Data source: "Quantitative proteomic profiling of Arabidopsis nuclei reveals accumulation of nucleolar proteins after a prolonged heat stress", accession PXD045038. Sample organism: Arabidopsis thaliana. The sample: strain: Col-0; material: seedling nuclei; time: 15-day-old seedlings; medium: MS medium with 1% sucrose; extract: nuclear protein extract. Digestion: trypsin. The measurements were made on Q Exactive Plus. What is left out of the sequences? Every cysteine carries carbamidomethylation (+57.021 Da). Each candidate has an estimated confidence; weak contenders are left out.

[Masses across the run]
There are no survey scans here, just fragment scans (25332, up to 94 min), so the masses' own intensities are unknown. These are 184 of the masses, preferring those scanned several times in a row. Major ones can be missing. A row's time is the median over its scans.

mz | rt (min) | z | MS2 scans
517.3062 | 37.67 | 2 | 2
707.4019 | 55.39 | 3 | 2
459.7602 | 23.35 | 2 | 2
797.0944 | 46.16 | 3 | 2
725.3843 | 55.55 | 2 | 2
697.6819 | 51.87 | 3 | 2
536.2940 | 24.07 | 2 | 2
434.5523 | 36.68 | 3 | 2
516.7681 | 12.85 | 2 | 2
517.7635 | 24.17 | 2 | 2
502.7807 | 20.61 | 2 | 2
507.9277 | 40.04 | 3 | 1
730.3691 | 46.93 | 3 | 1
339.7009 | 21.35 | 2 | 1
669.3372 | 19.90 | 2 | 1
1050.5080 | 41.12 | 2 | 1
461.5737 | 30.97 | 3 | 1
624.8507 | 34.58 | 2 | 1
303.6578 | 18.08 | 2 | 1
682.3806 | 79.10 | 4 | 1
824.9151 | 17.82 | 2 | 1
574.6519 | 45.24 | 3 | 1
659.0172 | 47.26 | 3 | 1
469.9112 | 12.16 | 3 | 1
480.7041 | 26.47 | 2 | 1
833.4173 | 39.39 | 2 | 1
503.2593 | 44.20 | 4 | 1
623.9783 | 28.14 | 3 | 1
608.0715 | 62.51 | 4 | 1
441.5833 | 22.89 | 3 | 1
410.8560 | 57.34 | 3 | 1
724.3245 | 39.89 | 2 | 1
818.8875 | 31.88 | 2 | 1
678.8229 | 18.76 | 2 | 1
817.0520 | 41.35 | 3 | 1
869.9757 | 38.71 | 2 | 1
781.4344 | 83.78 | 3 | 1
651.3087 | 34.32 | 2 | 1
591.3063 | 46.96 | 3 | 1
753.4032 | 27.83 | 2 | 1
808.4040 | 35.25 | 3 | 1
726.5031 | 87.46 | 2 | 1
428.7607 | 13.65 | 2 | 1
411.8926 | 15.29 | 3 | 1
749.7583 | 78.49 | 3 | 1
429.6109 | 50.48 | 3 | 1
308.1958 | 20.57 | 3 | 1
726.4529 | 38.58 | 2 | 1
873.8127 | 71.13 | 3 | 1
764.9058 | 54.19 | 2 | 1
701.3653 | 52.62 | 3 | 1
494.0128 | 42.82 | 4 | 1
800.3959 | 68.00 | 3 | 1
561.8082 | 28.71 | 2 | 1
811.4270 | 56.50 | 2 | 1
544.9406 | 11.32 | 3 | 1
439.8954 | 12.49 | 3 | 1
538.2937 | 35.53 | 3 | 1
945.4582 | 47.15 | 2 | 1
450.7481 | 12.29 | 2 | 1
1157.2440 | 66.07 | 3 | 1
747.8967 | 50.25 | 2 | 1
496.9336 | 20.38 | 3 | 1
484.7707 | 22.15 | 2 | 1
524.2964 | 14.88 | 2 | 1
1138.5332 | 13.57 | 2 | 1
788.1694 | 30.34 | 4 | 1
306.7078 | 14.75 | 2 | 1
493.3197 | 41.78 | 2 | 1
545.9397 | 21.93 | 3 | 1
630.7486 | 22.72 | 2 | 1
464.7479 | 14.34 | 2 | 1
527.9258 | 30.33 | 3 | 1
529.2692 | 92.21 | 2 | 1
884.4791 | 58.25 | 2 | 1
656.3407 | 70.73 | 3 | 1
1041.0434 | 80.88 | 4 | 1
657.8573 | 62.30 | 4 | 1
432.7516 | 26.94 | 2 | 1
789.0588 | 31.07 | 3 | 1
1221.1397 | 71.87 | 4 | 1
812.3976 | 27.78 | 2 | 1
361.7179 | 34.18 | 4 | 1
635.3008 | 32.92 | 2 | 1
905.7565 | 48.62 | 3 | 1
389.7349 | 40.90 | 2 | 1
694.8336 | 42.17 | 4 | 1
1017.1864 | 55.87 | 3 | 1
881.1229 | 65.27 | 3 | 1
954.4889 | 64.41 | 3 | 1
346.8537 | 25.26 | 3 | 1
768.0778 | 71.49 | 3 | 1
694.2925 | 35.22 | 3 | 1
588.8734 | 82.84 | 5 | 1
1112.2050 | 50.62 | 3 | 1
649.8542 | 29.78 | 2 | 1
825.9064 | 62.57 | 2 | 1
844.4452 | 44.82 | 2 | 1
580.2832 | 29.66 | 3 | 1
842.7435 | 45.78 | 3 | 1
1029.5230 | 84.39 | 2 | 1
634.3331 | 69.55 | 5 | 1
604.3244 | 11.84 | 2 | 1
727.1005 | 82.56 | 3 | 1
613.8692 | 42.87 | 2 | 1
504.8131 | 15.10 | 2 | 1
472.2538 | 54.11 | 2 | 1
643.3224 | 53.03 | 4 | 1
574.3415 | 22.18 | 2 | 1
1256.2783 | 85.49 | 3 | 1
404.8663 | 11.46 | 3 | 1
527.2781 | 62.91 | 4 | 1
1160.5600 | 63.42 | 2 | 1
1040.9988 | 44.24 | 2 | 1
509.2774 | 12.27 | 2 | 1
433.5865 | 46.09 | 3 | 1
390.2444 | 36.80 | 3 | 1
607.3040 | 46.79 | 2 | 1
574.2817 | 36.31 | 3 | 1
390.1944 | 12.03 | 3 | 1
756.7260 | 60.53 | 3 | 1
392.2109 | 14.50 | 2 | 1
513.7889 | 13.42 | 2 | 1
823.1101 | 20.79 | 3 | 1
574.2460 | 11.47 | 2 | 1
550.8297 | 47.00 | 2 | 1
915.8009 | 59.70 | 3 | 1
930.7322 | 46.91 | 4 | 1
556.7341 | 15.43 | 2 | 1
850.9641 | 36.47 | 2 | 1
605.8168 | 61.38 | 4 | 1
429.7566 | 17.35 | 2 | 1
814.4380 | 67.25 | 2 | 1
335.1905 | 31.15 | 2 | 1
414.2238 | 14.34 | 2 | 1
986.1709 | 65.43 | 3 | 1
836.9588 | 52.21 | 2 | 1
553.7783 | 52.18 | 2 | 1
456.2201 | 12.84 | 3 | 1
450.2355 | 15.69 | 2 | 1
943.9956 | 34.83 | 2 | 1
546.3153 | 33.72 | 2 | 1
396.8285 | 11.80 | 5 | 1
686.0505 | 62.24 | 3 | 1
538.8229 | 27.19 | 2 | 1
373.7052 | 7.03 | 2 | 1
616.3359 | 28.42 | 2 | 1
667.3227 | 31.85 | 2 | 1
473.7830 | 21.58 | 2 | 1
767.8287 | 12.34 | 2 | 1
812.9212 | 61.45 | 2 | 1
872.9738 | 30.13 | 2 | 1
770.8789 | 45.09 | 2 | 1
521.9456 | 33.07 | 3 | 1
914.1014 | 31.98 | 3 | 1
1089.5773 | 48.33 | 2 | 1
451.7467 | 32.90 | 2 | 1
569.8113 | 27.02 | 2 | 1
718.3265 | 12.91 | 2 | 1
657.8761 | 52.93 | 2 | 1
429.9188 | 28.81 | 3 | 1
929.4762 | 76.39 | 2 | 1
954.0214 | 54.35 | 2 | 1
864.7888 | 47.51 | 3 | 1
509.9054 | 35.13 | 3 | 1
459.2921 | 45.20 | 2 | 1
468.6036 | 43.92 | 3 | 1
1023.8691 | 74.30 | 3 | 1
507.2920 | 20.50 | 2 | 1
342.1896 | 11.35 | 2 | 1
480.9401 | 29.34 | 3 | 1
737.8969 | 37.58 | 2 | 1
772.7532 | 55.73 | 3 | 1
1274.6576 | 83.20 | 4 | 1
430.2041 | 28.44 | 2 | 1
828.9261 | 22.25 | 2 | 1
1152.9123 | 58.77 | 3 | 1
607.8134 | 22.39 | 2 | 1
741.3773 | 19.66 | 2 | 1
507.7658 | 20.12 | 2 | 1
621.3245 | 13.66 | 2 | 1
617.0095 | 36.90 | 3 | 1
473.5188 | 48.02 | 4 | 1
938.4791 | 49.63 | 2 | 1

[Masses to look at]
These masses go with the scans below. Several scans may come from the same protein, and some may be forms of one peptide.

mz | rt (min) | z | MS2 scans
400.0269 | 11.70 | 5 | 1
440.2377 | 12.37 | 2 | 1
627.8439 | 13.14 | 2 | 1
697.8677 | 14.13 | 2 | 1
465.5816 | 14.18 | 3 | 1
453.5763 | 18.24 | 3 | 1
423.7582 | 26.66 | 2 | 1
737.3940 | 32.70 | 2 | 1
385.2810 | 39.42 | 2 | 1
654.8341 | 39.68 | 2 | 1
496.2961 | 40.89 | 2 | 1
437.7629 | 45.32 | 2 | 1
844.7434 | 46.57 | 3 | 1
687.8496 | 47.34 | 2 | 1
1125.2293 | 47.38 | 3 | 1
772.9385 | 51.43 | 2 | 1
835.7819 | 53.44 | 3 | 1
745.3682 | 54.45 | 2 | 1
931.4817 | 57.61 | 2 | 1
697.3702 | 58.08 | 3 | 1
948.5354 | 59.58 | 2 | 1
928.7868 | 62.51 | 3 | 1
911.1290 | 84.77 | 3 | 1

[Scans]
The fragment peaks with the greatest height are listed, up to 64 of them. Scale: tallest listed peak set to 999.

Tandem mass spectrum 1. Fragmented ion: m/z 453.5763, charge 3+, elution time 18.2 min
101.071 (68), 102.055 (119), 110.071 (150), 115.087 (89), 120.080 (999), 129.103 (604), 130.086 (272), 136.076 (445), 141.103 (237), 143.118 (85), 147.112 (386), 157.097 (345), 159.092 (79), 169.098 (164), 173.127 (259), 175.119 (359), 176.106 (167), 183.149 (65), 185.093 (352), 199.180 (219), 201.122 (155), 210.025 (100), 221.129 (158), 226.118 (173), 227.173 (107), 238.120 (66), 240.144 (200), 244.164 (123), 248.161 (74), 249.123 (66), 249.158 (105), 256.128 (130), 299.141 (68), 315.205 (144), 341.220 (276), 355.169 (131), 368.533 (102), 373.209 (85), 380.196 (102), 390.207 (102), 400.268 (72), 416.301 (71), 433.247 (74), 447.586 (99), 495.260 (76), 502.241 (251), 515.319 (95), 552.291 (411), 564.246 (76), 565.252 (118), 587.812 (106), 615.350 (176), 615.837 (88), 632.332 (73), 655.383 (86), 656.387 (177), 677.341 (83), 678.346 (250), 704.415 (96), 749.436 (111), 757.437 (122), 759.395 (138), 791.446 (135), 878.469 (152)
Explained peaks: 101.071 immonium Q, 102.055 immonium E, 120.080 immonium F, 157.097 a2, 175.119 y1, 185.093 b2, 238.120 b3-H2O, 256.128 b3, 368.533 y9+++, 416.301 y3, 495.260 y8-NH3++, 552.291 y9++, 587.812 y10++, 749.436 y6, 878.469 y7
Plausible peptides:
- SPAPQEGFEIKR (prob. 99%)

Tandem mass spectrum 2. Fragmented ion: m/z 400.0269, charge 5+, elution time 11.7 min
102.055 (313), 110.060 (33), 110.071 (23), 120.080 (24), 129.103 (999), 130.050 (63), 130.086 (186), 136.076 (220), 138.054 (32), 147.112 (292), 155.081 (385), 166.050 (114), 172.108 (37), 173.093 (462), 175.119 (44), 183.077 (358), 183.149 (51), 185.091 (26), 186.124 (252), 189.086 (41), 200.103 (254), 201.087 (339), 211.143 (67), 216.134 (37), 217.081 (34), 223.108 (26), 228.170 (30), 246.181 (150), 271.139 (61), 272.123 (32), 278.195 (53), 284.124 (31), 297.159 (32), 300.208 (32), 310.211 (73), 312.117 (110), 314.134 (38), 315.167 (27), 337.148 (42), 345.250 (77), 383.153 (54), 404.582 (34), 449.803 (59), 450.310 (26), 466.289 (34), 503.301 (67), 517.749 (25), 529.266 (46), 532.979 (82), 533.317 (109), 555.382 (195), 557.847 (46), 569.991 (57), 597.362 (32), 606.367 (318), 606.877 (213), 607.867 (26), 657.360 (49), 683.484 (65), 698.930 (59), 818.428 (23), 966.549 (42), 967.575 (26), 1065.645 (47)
Explained peaks: 102.055 immonium E, 129.103 y1-H2O, 130.086 y1-NH3, 147.112 y1, 172.108 a2, 183.077 b2-NH3, 200.103 b2, 228.170 y2-H2O, 246.181 y2, 271.139 b3, 272.123 internal-AEA, 278.195 y5++, 300.208 y8+++, 310.211 internal-PIV, 314.134 internal-PSE, 315.167 internal-EGK, 345.250 y3, 383.153 b4-NH3, 404.582 y11+++, 449.803 y8++, 466.289 y13+++, 532.979 y15+++, 533.317 y15+++ iso1, 555.382 y5, 557.847 y10++, 597.362 y11-H2O++, 606.367 y11++, 657.360 internal-PSESKK, 683.484 y6, 698.930 y13++
Plausible peptides:
- AQAEAEGKPSESKKPIVVK (prob. 99%)

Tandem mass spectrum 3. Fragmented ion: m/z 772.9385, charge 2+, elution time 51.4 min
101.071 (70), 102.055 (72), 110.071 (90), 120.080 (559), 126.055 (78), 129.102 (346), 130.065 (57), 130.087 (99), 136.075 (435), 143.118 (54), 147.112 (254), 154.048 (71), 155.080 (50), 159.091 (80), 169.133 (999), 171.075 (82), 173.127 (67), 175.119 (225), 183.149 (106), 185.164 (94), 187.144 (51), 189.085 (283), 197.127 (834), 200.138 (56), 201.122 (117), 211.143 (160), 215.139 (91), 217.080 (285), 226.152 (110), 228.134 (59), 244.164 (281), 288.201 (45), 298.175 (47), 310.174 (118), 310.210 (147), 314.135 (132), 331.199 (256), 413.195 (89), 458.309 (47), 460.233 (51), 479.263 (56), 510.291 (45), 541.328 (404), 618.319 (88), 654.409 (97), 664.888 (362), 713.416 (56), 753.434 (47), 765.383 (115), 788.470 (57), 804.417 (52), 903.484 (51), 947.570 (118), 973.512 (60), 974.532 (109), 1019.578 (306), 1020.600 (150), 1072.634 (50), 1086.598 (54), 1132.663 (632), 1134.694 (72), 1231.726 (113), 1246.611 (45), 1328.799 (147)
Explained peaks: no assignments
Plausible peptides: none found

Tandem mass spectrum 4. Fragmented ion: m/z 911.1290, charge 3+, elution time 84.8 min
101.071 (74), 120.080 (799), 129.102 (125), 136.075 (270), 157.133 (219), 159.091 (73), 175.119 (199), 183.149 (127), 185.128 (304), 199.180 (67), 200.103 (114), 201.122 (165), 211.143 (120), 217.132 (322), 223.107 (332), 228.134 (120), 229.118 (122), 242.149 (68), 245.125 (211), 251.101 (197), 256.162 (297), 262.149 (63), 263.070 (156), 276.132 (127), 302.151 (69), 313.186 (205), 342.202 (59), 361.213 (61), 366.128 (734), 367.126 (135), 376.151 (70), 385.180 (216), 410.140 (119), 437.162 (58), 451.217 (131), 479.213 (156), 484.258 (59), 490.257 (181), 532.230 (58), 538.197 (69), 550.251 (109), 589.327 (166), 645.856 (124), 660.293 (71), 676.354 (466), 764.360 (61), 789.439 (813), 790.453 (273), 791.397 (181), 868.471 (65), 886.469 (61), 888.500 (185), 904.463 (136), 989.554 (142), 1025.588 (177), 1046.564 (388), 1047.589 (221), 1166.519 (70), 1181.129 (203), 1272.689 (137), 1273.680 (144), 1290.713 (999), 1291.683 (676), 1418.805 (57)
Explained peaks: 101.071 immonium Q, 120.080 immonium F, 136.075 immonium Y, 157.133 internal-IA-CO, 175.119 y1, 185.128 internal-IA, 200.103 internal-AQ, 201.122 internal-TV, 223.107 a2, 229.118 internal-DI, 242.149 internal-QL, 245.125 y2-NH3, 251.101 b2, 262.149 y2, 263.070 internal-DM[+15.9949], 276.132 internal-FQ, 313.186 internal-IAQ, 342.202 internal-LLD, 361.213 y3, 366.128 b3, 376.151 internal-LDM[+15.9949], 451.217 a4, 479.213 b4, 490.257 y4, 532.230 b5-H2O, 538.197 internal-DM[+15.9949]FQ, 550.251 b5, 589.327 y5, 645.856 y12++, 660.293 b6-H2O, 676.354 y6, 789.439 y7, 791.397 b7, 886.469 b8-H2O, 888.500 y8, 904.463 b8, 989.554 y9, 1046.564 y10, 1166.519 b10, 1272.689 y12-H2O, 1273.680 y12-NH3, 1290.713 y12
Plausible peptides:
- SYDIAQLLDM[+15.9949]FQPFGTVISVEVSR (prob. 99%)

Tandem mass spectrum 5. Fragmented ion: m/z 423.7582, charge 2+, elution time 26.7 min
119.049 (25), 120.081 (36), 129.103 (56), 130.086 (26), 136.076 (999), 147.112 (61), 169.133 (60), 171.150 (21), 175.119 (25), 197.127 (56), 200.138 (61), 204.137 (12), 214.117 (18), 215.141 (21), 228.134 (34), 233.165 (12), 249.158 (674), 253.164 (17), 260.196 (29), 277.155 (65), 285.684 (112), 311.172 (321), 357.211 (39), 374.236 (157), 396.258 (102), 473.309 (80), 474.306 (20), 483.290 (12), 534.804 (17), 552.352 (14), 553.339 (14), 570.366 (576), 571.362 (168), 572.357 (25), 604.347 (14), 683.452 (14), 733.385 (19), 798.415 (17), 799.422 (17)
Explained peaks: 129.103 y1-H2O, 130.086 y1-NH3, 136.076 immonium Y, 147.112 y1, 169.133 internal-PV-CO, 197.127 internal-PV, 200.138 internal-NI-CO, 214.117 internal-VN, 228.134 internal-NI, 249.158 a2, 260.196 y2, 277.155 b2, 285.684 y5++, 311.172 internal-PVN, 357.211 y3-NH3, 374.236 y3, 473.309 y4, 553.339 y5-NH3, 570.366 y5, 683.452 y6
Plausible peptides:
- YLPVNIK (prob. 99%)

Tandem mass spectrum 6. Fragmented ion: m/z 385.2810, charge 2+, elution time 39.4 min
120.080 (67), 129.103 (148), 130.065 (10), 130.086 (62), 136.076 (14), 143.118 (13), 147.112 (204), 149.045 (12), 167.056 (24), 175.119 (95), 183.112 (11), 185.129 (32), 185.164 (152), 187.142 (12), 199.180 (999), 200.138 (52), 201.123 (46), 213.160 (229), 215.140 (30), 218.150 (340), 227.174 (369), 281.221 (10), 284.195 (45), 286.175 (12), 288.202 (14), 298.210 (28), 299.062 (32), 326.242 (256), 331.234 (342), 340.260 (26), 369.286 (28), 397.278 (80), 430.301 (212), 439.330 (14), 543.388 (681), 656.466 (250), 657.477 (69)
Explained peaks: 129.103 y1-H2O, 130.086 y1-NH3, 147.112 y1, 185.129 internal-LA, 185.164 internal-LV-CO, 199.180 a2, 200.138 y2-H2O, 201.123 y2-NH3, 213.160 internal-LV, 218.150 y2, 227.174 b2, 284.195 internal-VLA, 326.242 internal-LLV, 331.234 y3, 340.260 b3, 397.278 internal-LVLA, 430.301 y4, 439.330 b4, 543.388 y5, 656.466 y6
Plausible peptides:
- LLLVLAK (prob. 50%)
- ILLVIAK (prob. 50%)
Leucine and isoleucine cannot be told apart here.

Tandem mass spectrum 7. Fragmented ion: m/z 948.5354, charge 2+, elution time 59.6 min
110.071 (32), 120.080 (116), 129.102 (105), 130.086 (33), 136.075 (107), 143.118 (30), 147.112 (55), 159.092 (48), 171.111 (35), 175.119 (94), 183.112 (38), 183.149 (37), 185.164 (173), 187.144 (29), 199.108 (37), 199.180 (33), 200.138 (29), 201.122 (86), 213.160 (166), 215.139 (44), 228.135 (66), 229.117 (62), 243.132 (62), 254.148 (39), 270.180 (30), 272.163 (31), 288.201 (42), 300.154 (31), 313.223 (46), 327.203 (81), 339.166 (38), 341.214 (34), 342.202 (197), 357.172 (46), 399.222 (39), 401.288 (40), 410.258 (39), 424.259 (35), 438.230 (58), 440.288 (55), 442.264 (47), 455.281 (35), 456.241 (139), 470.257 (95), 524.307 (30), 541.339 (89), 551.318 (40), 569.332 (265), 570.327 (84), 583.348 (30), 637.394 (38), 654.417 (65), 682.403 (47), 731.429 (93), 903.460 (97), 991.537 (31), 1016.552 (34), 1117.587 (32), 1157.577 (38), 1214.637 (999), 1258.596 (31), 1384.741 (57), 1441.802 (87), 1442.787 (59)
Explained peaks: 143.118 internal-LG-CO, 171.111 internal-LG, 175.119 y1, 185.164 a2, 187.144 internal-TI-CO, 199.108 internal-PT, 213.160 b2, 215.139 internal-TI, 228.135 internal-LGG, 243.132 internal-IE, 288.201 y2, 300.154 internal-ELG, 342.202 b3, 401.288 y3, 455.281 b4, 551.318 b6-H2O, 569.332 b6, 654.417 a7, 682.403 b7, 731.429 y6, 903.460 y8, 1016.552 y9, 1117.587 y10, 1214.637 y11, 1384.741 y13, 1441.802 y14
Plausible peptides:
- VIELGGIPTIGDCAVILR (prob. 99%)

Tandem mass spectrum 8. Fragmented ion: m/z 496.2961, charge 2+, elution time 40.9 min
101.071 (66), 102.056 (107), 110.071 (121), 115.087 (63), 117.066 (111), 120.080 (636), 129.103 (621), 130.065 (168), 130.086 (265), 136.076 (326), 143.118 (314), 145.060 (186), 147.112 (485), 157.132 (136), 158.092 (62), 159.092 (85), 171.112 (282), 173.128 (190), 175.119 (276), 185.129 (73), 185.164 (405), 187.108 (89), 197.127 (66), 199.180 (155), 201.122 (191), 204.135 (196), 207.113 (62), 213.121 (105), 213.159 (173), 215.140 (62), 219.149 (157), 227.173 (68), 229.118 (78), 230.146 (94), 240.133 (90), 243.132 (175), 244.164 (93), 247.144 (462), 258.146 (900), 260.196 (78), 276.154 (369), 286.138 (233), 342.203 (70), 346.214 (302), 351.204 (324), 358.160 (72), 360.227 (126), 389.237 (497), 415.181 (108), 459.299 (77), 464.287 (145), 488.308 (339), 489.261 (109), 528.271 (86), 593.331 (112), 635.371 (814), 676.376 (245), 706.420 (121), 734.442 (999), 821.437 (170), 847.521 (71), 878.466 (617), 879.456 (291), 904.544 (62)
Explained peaks: 102.056 immonium E, 117.066 a2, 120.080 immonium F, 129.103 y1-H2O, 130.086 y1-NH3, 143.118 internal-GI-CO, 145.060 b2, 147.112 y1, 171.112 internal-GI, 185.164 internal-IV-CO, 213.159 internal-IV, 215.140 internal-LE-CO, 219.149 internal-VF-CO, 230.146 a3, 240.133 b3-H2O, 243.132 internal-LE, 247.144 internal-VF, 258.146 b3, 276.154 y2, 342.203 internal-VLE, 360.227 internal-IVF, 389.237 y3, 488.308 y4, 635.371 y5, 734.442 y6, 847.521 y7, 904.544 y8
Plausible peptides:
- SGIVFVLEK (prob. 99%)

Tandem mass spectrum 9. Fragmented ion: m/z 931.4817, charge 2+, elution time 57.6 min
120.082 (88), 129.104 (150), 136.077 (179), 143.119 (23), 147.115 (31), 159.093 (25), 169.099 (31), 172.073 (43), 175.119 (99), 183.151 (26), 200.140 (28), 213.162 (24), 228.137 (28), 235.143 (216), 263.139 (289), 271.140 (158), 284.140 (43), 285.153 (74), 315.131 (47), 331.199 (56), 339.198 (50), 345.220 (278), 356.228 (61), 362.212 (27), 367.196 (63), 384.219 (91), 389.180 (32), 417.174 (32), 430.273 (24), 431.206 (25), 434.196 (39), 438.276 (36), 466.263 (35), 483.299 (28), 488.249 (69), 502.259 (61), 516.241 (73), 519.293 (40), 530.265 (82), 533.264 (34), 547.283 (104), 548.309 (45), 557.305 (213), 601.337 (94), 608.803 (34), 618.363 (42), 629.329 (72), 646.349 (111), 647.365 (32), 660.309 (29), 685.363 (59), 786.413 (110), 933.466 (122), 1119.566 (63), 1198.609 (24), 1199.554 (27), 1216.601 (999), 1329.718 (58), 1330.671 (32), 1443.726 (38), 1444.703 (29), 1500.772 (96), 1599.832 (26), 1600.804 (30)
Explained peaks: 120.082 immonium F, 136.077 immonium Y, 159.093 immonium W, 172.073 internal-GN, 175.119 y1, 235.143 a2, 263.139 b2, 271.140 internal-VGN, 284.140 internal-PW, 285.153 internal-GNL, 345.220 y3, 362.212 b3, 431.206 internal-PWF, 516.241 b5-NH3, 533.264 b5, 557.305 y5, 608.803 y10++, 618.363 a6, 629.329 b6-NH3, 646.349 b6, 660.309 internal-PWFTQ, 685.363 y6, 786.413 y7, 933.466 y8, 1119.566 y9, 1198.609 y10-H2O, 1216.601 y10, 1329.718 y11, 1443.726 y12, 1500.772 y13, 1599.832 y14
Plausible peptides:
- VYVGNLPWFTQPDGLR (prob. 99%)

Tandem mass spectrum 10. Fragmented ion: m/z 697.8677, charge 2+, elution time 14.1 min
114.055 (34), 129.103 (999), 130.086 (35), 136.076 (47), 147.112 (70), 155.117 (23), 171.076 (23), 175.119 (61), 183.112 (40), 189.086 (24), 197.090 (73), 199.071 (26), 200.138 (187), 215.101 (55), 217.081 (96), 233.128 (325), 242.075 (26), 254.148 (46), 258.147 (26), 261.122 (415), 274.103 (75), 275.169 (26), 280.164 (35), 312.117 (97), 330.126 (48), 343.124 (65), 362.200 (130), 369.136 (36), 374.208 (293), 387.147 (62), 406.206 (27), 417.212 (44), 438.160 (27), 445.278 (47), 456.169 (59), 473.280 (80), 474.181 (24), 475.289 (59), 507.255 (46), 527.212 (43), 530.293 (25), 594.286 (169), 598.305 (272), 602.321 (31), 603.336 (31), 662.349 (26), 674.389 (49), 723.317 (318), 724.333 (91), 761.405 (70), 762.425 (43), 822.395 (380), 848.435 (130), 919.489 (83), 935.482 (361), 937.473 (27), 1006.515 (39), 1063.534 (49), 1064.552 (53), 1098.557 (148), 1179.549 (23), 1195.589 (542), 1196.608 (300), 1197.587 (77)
Explained peaks: 136.076 immonium Y, 175.119 y1, 183.112 b2-NH3, 200.138 b2, 280.164 b3-NH3, 374.208 internal-PYL, 406.206 y4, 473.280 internal-PYLV, 507.255 y5, 594.286 y6, 598.305 y11++, 602.321 internal-PYLVE, 662.349 y12++, 723.317 y7, 822.395 y8, 935.482 y9, 1098.557 y10, 1195.589 y11
Plausible peptides:
- AKPYLVESTSGSR (prob. 99%)

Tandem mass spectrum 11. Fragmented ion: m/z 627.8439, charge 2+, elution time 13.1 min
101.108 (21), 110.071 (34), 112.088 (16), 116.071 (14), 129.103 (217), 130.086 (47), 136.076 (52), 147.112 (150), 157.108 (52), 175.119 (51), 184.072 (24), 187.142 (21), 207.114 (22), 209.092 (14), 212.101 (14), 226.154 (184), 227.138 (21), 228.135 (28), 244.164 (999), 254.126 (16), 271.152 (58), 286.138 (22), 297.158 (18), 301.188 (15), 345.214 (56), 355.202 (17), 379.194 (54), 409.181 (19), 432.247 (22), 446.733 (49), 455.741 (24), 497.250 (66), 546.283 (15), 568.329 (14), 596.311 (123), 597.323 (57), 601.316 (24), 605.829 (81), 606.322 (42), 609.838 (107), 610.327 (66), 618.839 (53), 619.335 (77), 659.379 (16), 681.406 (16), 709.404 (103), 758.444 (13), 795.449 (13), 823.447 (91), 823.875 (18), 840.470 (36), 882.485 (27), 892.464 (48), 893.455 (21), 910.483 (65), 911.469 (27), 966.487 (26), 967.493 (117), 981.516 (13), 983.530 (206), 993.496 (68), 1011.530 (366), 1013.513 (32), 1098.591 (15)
Explained peaks: 101.108 immonium K, 112.088 immonium R-NH3, 129.103 y1-H2O, 130.086 y1-NH3, 147.112 y1, 226.154 y2-H2O, 227.138 y2-NH3, 228.135 internal-LN, 244.164 y2, 254.126 b2-NH3, 271.152 b2, 286.138 internal-STP, 345.214 y3, 355.202 b6++, 432.247 y4, 446.733 b8-H2O++, 455.741 b8++, 497.250 b4, 546.283 y5, 596.311 b5, 618.839 prec-H2O++, 619.335 prec-NH3++, 659.379 y6, 681.406 a6, 709.404 b6, 758.444 y7, 795.449 a7, 823.447 b7, 882.485 a8, 892.464 b8-H2O, 893.455 b8-NH3, 910.483 b8, 967.493 y9-NH3, 983.530 a9, 993.496 b9-H2O, 1011.530 b9, 1098.591 y10
Plausible peptides:
- RNPEVLNSTPK (prob. 99%)

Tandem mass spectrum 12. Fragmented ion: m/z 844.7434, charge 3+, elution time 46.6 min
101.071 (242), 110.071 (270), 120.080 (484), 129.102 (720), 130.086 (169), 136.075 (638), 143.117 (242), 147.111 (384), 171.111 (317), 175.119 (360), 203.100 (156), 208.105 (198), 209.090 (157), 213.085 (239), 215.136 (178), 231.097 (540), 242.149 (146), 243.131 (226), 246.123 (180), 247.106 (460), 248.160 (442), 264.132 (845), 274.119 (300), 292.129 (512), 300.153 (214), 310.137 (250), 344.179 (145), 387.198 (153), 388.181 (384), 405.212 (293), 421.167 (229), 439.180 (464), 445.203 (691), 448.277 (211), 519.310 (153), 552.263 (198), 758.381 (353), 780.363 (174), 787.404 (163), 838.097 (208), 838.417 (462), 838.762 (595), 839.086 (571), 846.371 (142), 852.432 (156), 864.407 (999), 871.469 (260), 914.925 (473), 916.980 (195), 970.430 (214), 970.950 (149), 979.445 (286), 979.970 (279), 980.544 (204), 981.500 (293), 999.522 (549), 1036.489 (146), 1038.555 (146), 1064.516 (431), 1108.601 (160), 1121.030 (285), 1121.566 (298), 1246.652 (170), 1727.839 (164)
Explained peaks: 101.071 a1, 120.080 immonium F, 136.075 immonium Y, 143.117 internal-LG-CO, 171.111 internal-LG, 175.119 y1, 213.085 internal-ET-H2O, 231.097 internal-ET, 242.149 internal-GAL, 243.131 y3++, 264.132 a2, 274.119 b2-H2O, 292.129 b2, 300.153 internal-GLE, 344.179 internal-LET, 387.198 b3-H2O, 388.181 b3-NH3, 405.212 b3, 445.203 b4-NH3, 758.381 y6, 780.363 y14++, 787.404 b7-H2O, 839.086 prec-NH3+++, 864.407 y16++, 871.469 y7, 914.925 y17++, 970.950 y18-NH3++, 979.445 y18++, 981.500 y9-H2O, 999.522 y9, 1064.516 y20++, 1727.839 y16
Plausible peptides:
- QYLGLETPASDDDKGALSSVFYR (prob. 99%)
Likely also present: QPTELELQQAFHQGQYIASITK, charge 3, m/z 844.10; its peaks: 147.111 y1, 248.160 y2, 448.277 y4, 519.310 y5, 980.544 y9, 1108.601 y10

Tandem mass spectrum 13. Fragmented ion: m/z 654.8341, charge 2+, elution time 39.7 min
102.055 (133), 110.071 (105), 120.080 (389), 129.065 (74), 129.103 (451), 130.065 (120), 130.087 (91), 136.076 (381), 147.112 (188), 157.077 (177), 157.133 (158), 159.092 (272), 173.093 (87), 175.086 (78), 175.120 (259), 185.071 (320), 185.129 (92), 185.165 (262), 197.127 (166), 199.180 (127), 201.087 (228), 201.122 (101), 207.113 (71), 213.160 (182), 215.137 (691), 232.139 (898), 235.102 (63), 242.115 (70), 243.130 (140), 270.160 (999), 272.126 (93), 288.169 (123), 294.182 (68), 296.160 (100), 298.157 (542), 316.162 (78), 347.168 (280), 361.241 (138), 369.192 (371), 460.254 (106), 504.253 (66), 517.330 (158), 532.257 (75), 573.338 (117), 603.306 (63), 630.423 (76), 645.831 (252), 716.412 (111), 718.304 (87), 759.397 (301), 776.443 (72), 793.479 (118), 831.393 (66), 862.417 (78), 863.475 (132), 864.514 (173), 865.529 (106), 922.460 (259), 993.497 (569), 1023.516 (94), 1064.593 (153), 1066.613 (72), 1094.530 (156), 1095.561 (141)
Explained peaks: no assignments
Plausible peptides: unassigned

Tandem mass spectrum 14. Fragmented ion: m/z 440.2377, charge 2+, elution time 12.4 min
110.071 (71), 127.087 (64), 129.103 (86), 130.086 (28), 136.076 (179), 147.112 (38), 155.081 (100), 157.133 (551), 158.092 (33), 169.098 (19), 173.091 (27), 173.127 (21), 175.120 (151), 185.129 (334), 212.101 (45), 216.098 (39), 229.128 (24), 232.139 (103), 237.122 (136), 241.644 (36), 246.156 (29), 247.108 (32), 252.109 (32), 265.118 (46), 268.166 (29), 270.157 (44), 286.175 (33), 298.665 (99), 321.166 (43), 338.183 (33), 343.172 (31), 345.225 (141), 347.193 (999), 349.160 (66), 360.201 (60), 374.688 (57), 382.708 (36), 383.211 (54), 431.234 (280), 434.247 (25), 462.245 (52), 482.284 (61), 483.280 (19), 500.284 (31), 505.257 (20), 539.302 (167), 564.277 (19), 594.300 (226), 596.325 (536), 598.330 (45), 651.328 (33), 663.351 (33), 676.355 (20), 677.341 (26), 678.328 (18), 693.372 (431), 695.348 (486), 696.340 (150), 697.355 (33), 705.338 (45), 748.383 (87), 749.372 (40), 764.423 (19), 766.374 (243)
Explained peaks: 136.076 immonium Y, 155.081 internal-AT-H2O, 157.133 a2, 158.092 y1-NH3, 173.091 internal-AT, 175.120 y1, 185.129 b2, 229.128 y2-NH3, 237.122 internal-TY-CO, 246.156 y2, 247.108 internal-TY-H2O, 265.118 internal-TY, 268.166 b3-H2O, 286.175 b3, 343.172 y3-NH3, 360.201 y3, 374.688 y7-H2O++, 431.234 y4, 594.300 y5, 677.341 y6-H2O, 678.328 y6-NH3, 695.348 y6, 748.383 y7-H2O, 766.374 y7
Plausible peptides:
- IATYANAR (prob. 99%)
Likely also present: LAPGGHLGR, charge 2, m/z 439.25; its peaks: 232.139 y2, 345.225 y3, 482.284 y4, 539.302 y5, 596.325 y6

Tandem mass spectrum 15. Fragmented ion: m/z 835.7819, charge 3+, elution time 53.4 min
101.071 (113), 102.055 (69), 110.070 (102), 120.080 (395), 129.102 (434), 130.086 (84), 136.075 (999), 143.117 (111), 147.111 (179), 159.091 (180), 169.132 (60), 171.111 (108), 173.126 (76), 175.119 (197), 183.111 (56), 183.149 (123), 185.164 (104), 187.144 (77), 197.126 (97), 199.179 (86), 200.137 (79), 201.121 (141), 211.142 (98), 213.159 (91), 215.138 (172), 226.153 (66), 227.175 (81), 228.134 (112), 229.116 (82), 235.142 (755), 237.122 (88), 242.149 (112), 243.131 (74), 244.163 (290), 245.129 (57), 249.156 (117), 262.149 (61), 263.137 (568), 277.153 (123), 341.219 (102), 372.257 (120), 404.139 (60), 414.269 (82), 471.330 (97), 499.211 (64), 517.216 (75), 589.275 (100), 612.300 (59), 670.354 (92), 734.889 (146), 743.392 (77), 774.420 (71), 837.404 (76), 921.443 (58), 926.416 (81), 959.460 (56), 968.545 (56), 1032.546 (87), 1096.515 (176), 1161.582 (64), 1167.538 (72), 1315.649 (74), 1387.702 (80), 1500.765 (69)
Explained peaks: 101.071 immonium Q, 129.102 y1-H2O, 130.086 y1-NH3, 136.075 immonium Y, 147.111 y1, 226.153 y2-H2O, 235.142 a2, 244.163 y2, 245.129 b2-H2O, 263.137 b2, 341.219 y6-H2O++, 372.257 y3, 404.139 internal-SSND, 471.330 y4, 1032.546 y9, 1387.702 y12
Plausible peptides:
- VYLSSNDLLLNLQAM[+15.9949]DLDVKPK (prob. 90%)

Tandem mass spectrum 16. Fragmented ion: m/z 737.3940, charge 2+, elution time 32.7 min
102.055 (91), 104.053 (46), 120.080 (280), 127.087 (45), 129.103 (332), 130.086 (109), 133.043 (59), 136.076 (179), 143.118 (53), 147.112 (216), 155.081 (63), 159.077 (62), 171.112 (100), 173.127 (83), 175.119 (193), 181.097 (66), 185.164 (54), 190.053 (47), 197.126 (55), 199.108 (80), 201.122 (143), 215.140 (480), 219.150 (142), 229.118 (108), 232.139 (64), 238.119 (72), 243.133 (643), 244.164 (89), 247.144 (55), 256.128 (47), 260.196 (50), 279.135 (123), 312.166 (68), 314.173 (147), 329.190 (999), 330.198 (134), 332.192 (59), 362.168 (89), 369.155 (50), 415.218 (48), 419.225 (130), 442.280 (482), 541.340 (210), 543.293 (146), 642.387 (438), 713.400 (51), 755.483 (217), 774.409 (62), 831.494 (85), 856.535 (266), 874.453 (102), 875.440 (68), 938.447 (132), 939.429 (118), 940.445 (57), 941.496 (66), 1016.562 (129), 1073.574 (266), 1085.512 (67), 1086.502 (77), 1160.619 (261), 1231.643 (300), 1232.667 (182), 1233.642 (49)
Explained peaks: 102.055 immonium E, 127.087 internal-PG-CO, 133.043 immonium C(cam), 155.081 internal-PG, 159.077 internal-AS, 173.127 internal-TV-CO, 175.119 y1, 201.122 internal-TV, 215.140 a2, 232.139 y2, 243.133 b2, 312.166 y3-NH3, 314.173 b3, 329.190 y3, 442.280 y4, 541.340 y5, 642.387 y6, 755.483 y7, 856.535 y8, 1016.562 y9, 1073.574 y10, 1160.619 y11, 1231.643 y12
Plausible peptides:
- LEASGCTLTVLPGR (prob. 99%)

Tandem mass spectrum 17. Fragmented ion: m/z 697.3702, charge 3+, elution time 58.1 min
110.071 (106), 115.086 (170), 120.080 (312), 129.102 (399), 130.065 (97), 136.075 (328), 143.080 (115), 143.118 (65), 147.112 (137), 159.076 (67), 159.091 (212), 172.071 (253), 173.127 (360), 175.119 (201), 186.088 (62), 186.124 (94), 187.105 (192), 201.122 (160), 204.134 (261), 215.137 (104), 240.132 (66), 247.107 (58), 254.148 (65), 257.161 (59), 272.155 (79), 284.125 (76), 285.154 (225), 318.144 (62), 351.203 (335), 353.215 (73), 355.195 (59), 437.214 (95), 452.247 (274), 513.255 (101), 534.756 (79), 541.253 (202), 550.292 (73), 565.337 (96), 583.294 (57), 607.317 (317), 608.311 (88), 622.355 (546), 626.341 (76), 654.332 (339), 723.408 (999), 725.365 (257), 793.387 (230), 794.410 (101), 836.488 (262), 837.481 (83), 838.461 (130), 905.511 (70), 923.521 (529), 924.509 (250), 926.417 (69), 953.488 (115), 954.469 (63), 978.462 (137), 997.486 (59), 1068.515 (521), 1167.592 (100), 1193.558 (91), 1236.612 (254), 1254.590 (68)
Explained peaks: 110.071 immonium H, 115.086 a2, 120.080 immonium F, 129.102 y1-H2O, 143.080 b2, 147.112 y1, 159.076 internal-TG, 173.127 internal-SI-CO, 186.088 internal-AN, 186.124 y2-H2O, 187.105 y2-NH3, 201.122 internal-SI, 204.134 y2, 351.203 y3, 452.247 y4, 513.255 a5, 534.756 b10++, 541.253 b5, 565.337 y5, 622.355 y6, 626.341 a6, 654.332 b6, 723.408 y7, 725.365 b7, 836.488 y8, 838.461 b8, 905.511 y9-H2O, 923.521 y9, 953.488 b9, 1068.515 b10, 1167.592 b11, 1236.612 b12-H2O, 1254.590 b12
Plausible peptides:
- AANFHIALDDVSITGLTFGK (prob. 99%)

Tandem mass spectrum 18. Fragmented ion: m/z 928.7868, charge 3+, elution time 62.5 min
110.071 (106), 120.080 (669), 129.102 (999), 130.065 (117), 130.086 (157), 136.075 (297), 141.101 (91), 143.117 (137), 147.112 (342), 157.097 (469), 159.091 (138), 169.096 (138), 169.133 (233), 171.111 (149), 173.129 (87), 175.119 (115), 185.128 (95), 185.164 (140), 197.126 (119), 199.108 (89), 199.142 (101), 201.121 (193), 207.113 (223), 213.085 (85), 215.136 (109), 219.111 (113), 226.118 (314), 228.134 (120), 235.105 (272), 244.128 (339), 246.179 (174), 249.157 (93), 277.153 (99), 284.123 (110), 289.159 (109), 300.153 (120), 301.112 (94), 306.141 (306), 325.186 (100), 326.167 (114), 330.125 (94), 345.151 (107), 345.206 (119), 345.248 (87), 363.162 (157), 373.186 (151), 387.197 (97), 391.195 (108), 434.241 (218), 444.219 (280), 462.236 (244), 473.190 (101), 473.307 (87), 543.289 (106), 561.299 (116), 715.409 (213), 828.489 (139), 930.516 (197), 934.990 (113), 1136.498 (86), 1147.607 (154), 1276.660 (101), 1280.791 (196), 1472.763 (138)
Explained peaks: no assignments
Plausible peptides: no peptide assigned

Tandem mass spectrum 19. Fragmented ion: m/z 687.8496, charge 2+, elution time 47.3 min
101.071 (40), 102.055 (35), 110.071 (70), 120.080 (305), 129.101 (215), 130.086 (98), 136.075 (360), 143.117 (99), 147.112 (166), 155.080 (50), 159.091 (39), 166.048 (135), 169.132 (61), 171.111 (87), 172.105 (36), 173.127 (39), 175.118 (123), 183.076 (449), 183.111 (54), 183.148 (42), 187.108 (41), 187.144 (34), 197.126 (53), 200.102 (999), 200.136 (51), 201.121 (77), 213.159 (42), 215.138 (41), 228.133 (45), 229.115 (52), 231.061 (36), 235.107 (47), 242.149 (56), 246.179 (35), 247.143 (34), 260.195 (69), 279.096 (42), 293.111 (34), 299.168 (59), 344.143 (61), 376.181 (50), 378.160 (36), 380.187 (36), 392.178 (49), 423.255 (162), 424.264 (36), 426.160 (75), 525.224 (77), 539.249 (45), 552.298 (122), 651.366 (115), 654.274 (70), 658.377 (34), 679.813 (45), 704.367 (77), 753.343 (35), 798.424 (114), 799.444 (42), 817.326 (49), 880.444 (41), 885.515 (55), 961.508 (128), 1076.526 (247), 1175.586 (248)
Explained peaks: 101.071 immonium Q, 102.055 immonium E, 120.080 immonium F, 129.101 y1-H2O, 130.086 y1-NH3, 136.075 immonium Y, 147.112 y1, 172.105 a2, 183.076 b2-NH3, 200.102 b2, 200.136 internal-QV-CO, 201.121 internal-VE-CO, 228.133 internal-QV, 229.115 internal-VE, 247.143 internal-FV, 260.195 y2, 279.096 internal-DY, 293.111 internal-EY, 299.168 b3, 376.181 internal-FVE, 378.160 internal-VDY, 392.178 internal-VEY, 423.255 y3, 426.160 internal-DYF, 539.249 internal-YFVE, 552.298 y4, 651.366 y5, 798.424 y6, 961.508 y7, 1076.526 y8, 1175.586 y9
Plausible peptides:
- AQVDYFVEYLK (prob. 99%)

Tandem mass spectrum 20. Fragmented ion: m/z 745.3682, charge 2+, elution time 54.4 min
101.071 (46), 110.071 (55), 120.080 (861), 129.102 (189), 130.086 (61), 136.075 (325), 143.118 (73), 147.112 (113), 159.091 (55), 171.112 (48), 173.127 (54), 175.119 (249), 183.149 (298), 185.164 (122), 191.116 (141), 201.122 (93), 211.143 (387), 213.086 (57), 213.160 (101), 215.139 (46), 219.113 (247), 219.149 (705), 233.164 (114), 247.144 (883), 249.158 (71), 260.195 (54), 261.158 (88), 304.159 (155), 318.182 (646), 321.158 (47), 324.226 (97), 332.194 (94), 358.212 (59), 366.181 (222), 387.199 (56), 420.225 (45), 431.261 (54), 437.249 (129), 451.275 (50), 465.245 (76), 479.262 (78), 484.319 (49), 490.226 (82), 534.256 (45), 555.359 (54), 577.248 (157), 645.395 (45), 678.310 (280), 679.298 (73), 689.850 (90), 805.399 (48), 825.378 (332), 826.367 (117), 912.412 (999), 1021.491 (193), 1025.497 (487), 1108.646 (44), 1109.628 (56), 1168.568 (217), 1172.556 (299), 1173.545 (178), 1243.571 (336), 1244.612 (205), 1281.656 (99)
Explained peaks: 120.080 immonium F, 173.127 internal-LS-CO, 175.119 y1, 191.116 internal-FA-CO, 201.122 internal-LS, 219.113 internal-FA, 219.149 a2, 233.164 internal-FL-CO, 247.144 b2, 261.158 internal-FL, 304.159 y2, 318.182 b3, 332.194 internal-AFL, 366.181 internal-FAF, 465.245 b4, 479.262 internal-FAFL, 490.226 y4, 577.248 y5, 678.310 y6, 825.378 y7, 912.412 y8, 1025.497 y9, 1168.568 b11-H2O, 1172.556 y10, 1243.571 y11
Plausible peptides:
- VFAFLSFTSGEER (prob. 99%)

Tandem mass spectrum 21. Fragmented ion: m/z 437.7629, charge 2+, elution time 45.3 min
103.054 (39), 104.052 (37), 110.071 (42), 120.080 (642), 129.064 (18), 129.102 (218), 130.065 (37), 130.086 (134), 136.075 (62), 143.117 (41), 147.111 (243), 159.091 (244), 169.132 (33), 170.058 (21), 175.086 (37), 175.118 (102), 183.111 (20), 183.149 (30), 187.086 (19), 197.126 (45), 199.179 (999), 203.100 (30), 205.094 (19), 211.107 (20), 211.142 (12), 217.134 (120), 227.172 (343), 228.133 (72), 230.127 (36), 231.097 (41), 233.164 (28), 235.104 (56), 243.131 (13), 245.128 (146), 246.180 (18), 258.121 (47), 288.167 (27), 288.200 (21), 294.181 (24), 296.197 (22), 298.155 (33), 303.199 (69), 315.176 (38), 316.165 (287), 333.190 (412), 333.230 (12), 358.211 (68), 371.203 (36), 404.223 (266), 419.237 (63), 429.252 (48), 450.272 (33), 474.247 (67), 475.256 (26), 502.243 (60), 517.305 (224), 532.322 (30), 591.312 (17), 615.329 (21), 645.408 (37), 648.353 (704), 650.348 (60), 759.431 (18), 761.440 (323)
Explained peaks: 104.052 immonium M, 129.102 y1-H2O, 130.086 y1-NH3, 147.111 y1, 159.091 immonium W, 199.179 a2, 217.134 internal-LM-CO, 227.172 b2, 230.127 internal-AW-CO, 245.128 internal-LM, 258.121 internal-AW, 315.176 y2-H2O, 316.165 y2-NH3, 333.190 y2, 358.211 b3, 371.203 internal-LAW, 404.223 y3, 429.252 prec-NH3++, 502.243 internal-MLAW, 517.305 y4, 648.353 y5, 761.440 y6
Plausible peptides:
- ILMLAWK (prob. 99%)

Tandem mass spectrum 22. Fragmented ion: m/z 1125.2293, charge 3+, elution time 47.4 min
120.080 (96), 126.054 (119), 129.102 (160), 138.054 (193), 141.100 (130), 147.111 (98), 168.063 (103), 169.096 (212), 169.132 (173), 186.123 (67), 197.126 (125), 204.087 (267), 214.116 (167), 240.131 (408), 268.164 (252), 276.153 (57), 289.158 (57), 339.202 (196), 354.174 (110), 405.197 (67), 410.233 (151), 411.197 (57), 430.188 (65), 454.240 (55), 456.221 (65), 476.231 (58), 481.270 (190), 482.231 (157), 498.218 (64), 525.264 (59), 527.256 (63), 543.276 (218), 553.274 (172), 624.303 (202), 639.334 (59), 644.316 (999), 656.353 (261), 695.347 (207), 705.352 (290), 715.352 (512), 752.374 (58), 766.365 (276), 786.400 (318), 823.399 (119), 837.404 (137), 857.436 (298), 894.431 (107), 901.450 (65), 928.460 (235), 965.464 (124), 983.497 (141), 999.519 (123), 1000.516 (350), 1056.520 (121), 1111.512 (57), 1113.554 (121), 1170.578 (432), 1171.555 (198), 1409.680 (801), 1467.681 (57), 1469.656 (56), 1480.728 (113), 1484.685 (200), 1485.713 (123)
Explained peaks: 129.102 y1-H2O, 141.100 internal-AP-CO, 147.111 y1, 169.096 internal-AP, 169.132 internal-PV-CO, 186.123 a2, 197.126 internal-PV, 214.116 b2, 240.131 internal-AAP, 268.164 internal-APV, 276.153 y2, 339.202 internal-APVA, 354.174 internal-PAAGG, 405.197 y3, 411.197 internal-PAAGGG, 430.188 b4, 456.221 y10-NH3++, 476.231 y4, 481.270 internal-PVAAAA, 498.218 internal-PAAEE, 525.264 b5-H2O, 543.276 b5, 639.334 b6-NH3, 644.316 y6, 656.353 b6, 705.352 y17++, 715.352 y7, 786.400 y8, 857.436 y9, 901.450 b8, 928.460 y10, 983.497 b9-NH3, 999.519 y11, 1000.516 b9, 1056.520 y12, 1113.554 y13, 1170.578 y14, 1409.680 y17, 1467.681 b17-NH3, 1480.728 y18, 1484.685 b17
Plausible peptides:
- NVTDLIMNVGAGGGGGAPVAAAAPAAGGGAAAAAPAAEEK (prob. 99%)

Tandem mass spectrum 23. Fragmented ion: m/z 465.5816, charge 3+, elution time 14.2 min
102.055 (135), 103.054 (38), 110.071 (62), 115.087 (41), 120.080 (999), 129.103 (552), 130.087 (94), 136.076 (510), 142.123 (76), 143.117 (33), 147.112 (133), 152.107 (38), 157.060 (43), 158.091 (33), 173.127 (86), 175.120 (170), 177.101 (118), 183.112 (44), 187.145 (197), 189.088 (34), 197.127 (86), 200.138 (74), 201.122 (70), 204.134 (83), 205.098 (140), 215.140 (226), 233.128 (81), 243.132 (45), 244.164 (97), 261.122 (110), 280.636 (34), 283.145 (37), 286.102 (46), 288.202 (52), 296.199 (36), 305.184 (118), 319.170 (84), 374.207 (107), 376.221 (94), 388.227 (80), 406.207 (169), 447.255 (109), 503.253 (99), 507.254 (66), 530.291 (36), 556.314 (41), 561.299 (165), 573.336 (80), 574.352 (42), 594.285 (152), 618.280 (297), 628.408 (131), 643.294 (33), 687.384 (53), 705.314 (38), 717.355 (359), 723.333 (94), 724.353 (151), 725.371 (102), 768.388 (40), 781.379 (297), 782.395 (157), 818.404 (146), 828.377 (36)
The same neutral mass as scan 10, at another charge and at about the same time. Recurring here: that scan's b2, y1, y4, y5, y6 and y7.
Explained peaks: 102.055 immonium E, 136.076 immonium Y, 158.091 y1-NH3, 175.120 y1, 183.112 b2-NH3, 200.138 b2, 319.170 y3, 406.207 y4, 507.254 y5, 556.314 b5-NH3, 573.336 b5, 594.285 y6, 705.314 y7-H2O, 723.333 y7
Plausible peptides:
- AKPYLVESTSGSR (prob. 99%)

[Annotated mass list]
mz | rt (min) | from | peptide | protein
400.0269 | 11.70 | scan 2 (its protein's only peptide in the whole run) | AQAEAEGKPSESKKPIVVK | RPL7AA (rests on one peptide)
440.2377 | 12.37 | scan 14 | IATYANAR | AVP1
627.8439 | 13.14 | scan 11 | RNPEVLNSTPK | Pyruvate dehydrogenase E1 component subunit alpha (A0A7G2DRX4)
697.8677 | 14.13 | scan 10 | AKPYLVESTSGSR | PHB6
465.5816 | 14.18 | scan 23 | AKPYLVESTSGSR | PHB6
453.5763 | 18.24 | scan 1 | SPAPQEGFEIKR | At5g14170
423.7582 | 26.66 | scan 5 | YLPVNIK | RPL15
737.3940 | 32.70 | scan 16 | LEASGCTLTVLPGR | RPL15
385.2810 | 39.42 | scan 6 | LLLVLAK (I or L uncertain) | Malonyl-CoA decarboxylase family protein (A0A178UST6)
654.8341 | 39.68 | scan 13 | unassigned | -
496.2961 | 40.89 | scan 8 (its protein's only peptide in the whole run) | SGIVFVLEK | F24I3.80 (rests on one peptide)
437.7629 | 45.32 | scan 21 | ILMLAWK | Defective in cullin neddylation protein (A0A7G2DTI4)
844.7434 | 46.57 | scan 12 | QYLGLETPASDDDKGALSSVFYR | Malonyl-CoA decarboxylase family protein (A0A178UST6)
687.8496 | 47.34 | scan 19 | AQVDYFVEYLK | Defective in cullin neddylation protein (A0A7G2DTI4)
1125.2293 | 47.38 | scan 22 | NVTDLIMNVGAGGGGGAPVAAAAPAAGGGAAAAAPAAEEK | Pyruvate dehydrogenase E1 component subunit alpha (A0A7G2DRX4)
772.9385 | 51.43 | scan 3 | unassigned | -
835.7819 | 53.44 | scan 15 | VYLSSNDLLLNLQAM[+15.9949]DLDVKPK | PHB6
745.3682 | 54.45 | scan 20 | VFAFLSFTSGEER | Pyruvate dehydrogenase E1 component subunit alpha (A0A7G2DRX4)
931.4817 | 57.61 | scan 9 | VYVGNLPWFTQPDGLR | Pyruvate dehydrogenase E1 component subunit alpha (A0A7G2DRX4)
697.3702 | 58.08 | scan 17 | AANFHIALDDVSITGLTFGK | PHB6
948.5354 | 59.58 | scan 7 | VIELGGIPTIGDCAVILR | T6K12.12
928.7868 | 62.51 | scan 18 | unassigned | -
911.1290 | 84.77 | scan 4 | SYDIAQLLDM[+15.9949]FQPFGTVISVEVSR | Pyruvate dehydrogenase E1 component subunit alpha (A0A7G2DRX4)

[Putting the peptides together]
- Scans 4, 9, 11, 20 and 22: 5 peptides of Pyruvate dehydrogenase E1 component subunit alpha (AT9943_LOCUS7, A0A7G2DRX4). These scans cover residues 55-94, 660-683, 735-745, 756-771 and 796-808 of its 835 residues.
- Scans 5 and 16: 2 peptides of Large ribosomal subunit protein uL15c (RPL15, P25873). These scans cover residues 158-164 and 226-239 of its 277 residues.
- Scans 6 and 12: 2 peptides of Malonyl-CoA decarboxylase family protein (AXX17_At4g06120, A0A178UST6). These scans cover residues 99-105 and 120-142 of its 518 residues.
- Scans 10, 15, 17 and 23: 3 peptides of Prohibitin-6, mitochondrial (PHB6, Q9SIL6). These scans cover residues 78-90, 165-184 and 264-285 of its 286 residues.
- Scans 19 and 21: 2 peptides of Defective in cullin neddylation protein (AT9943_LOCUS1372, A0A7G2DTI4). These scans cover residues 82-88 and 173-183 of its 516 residues.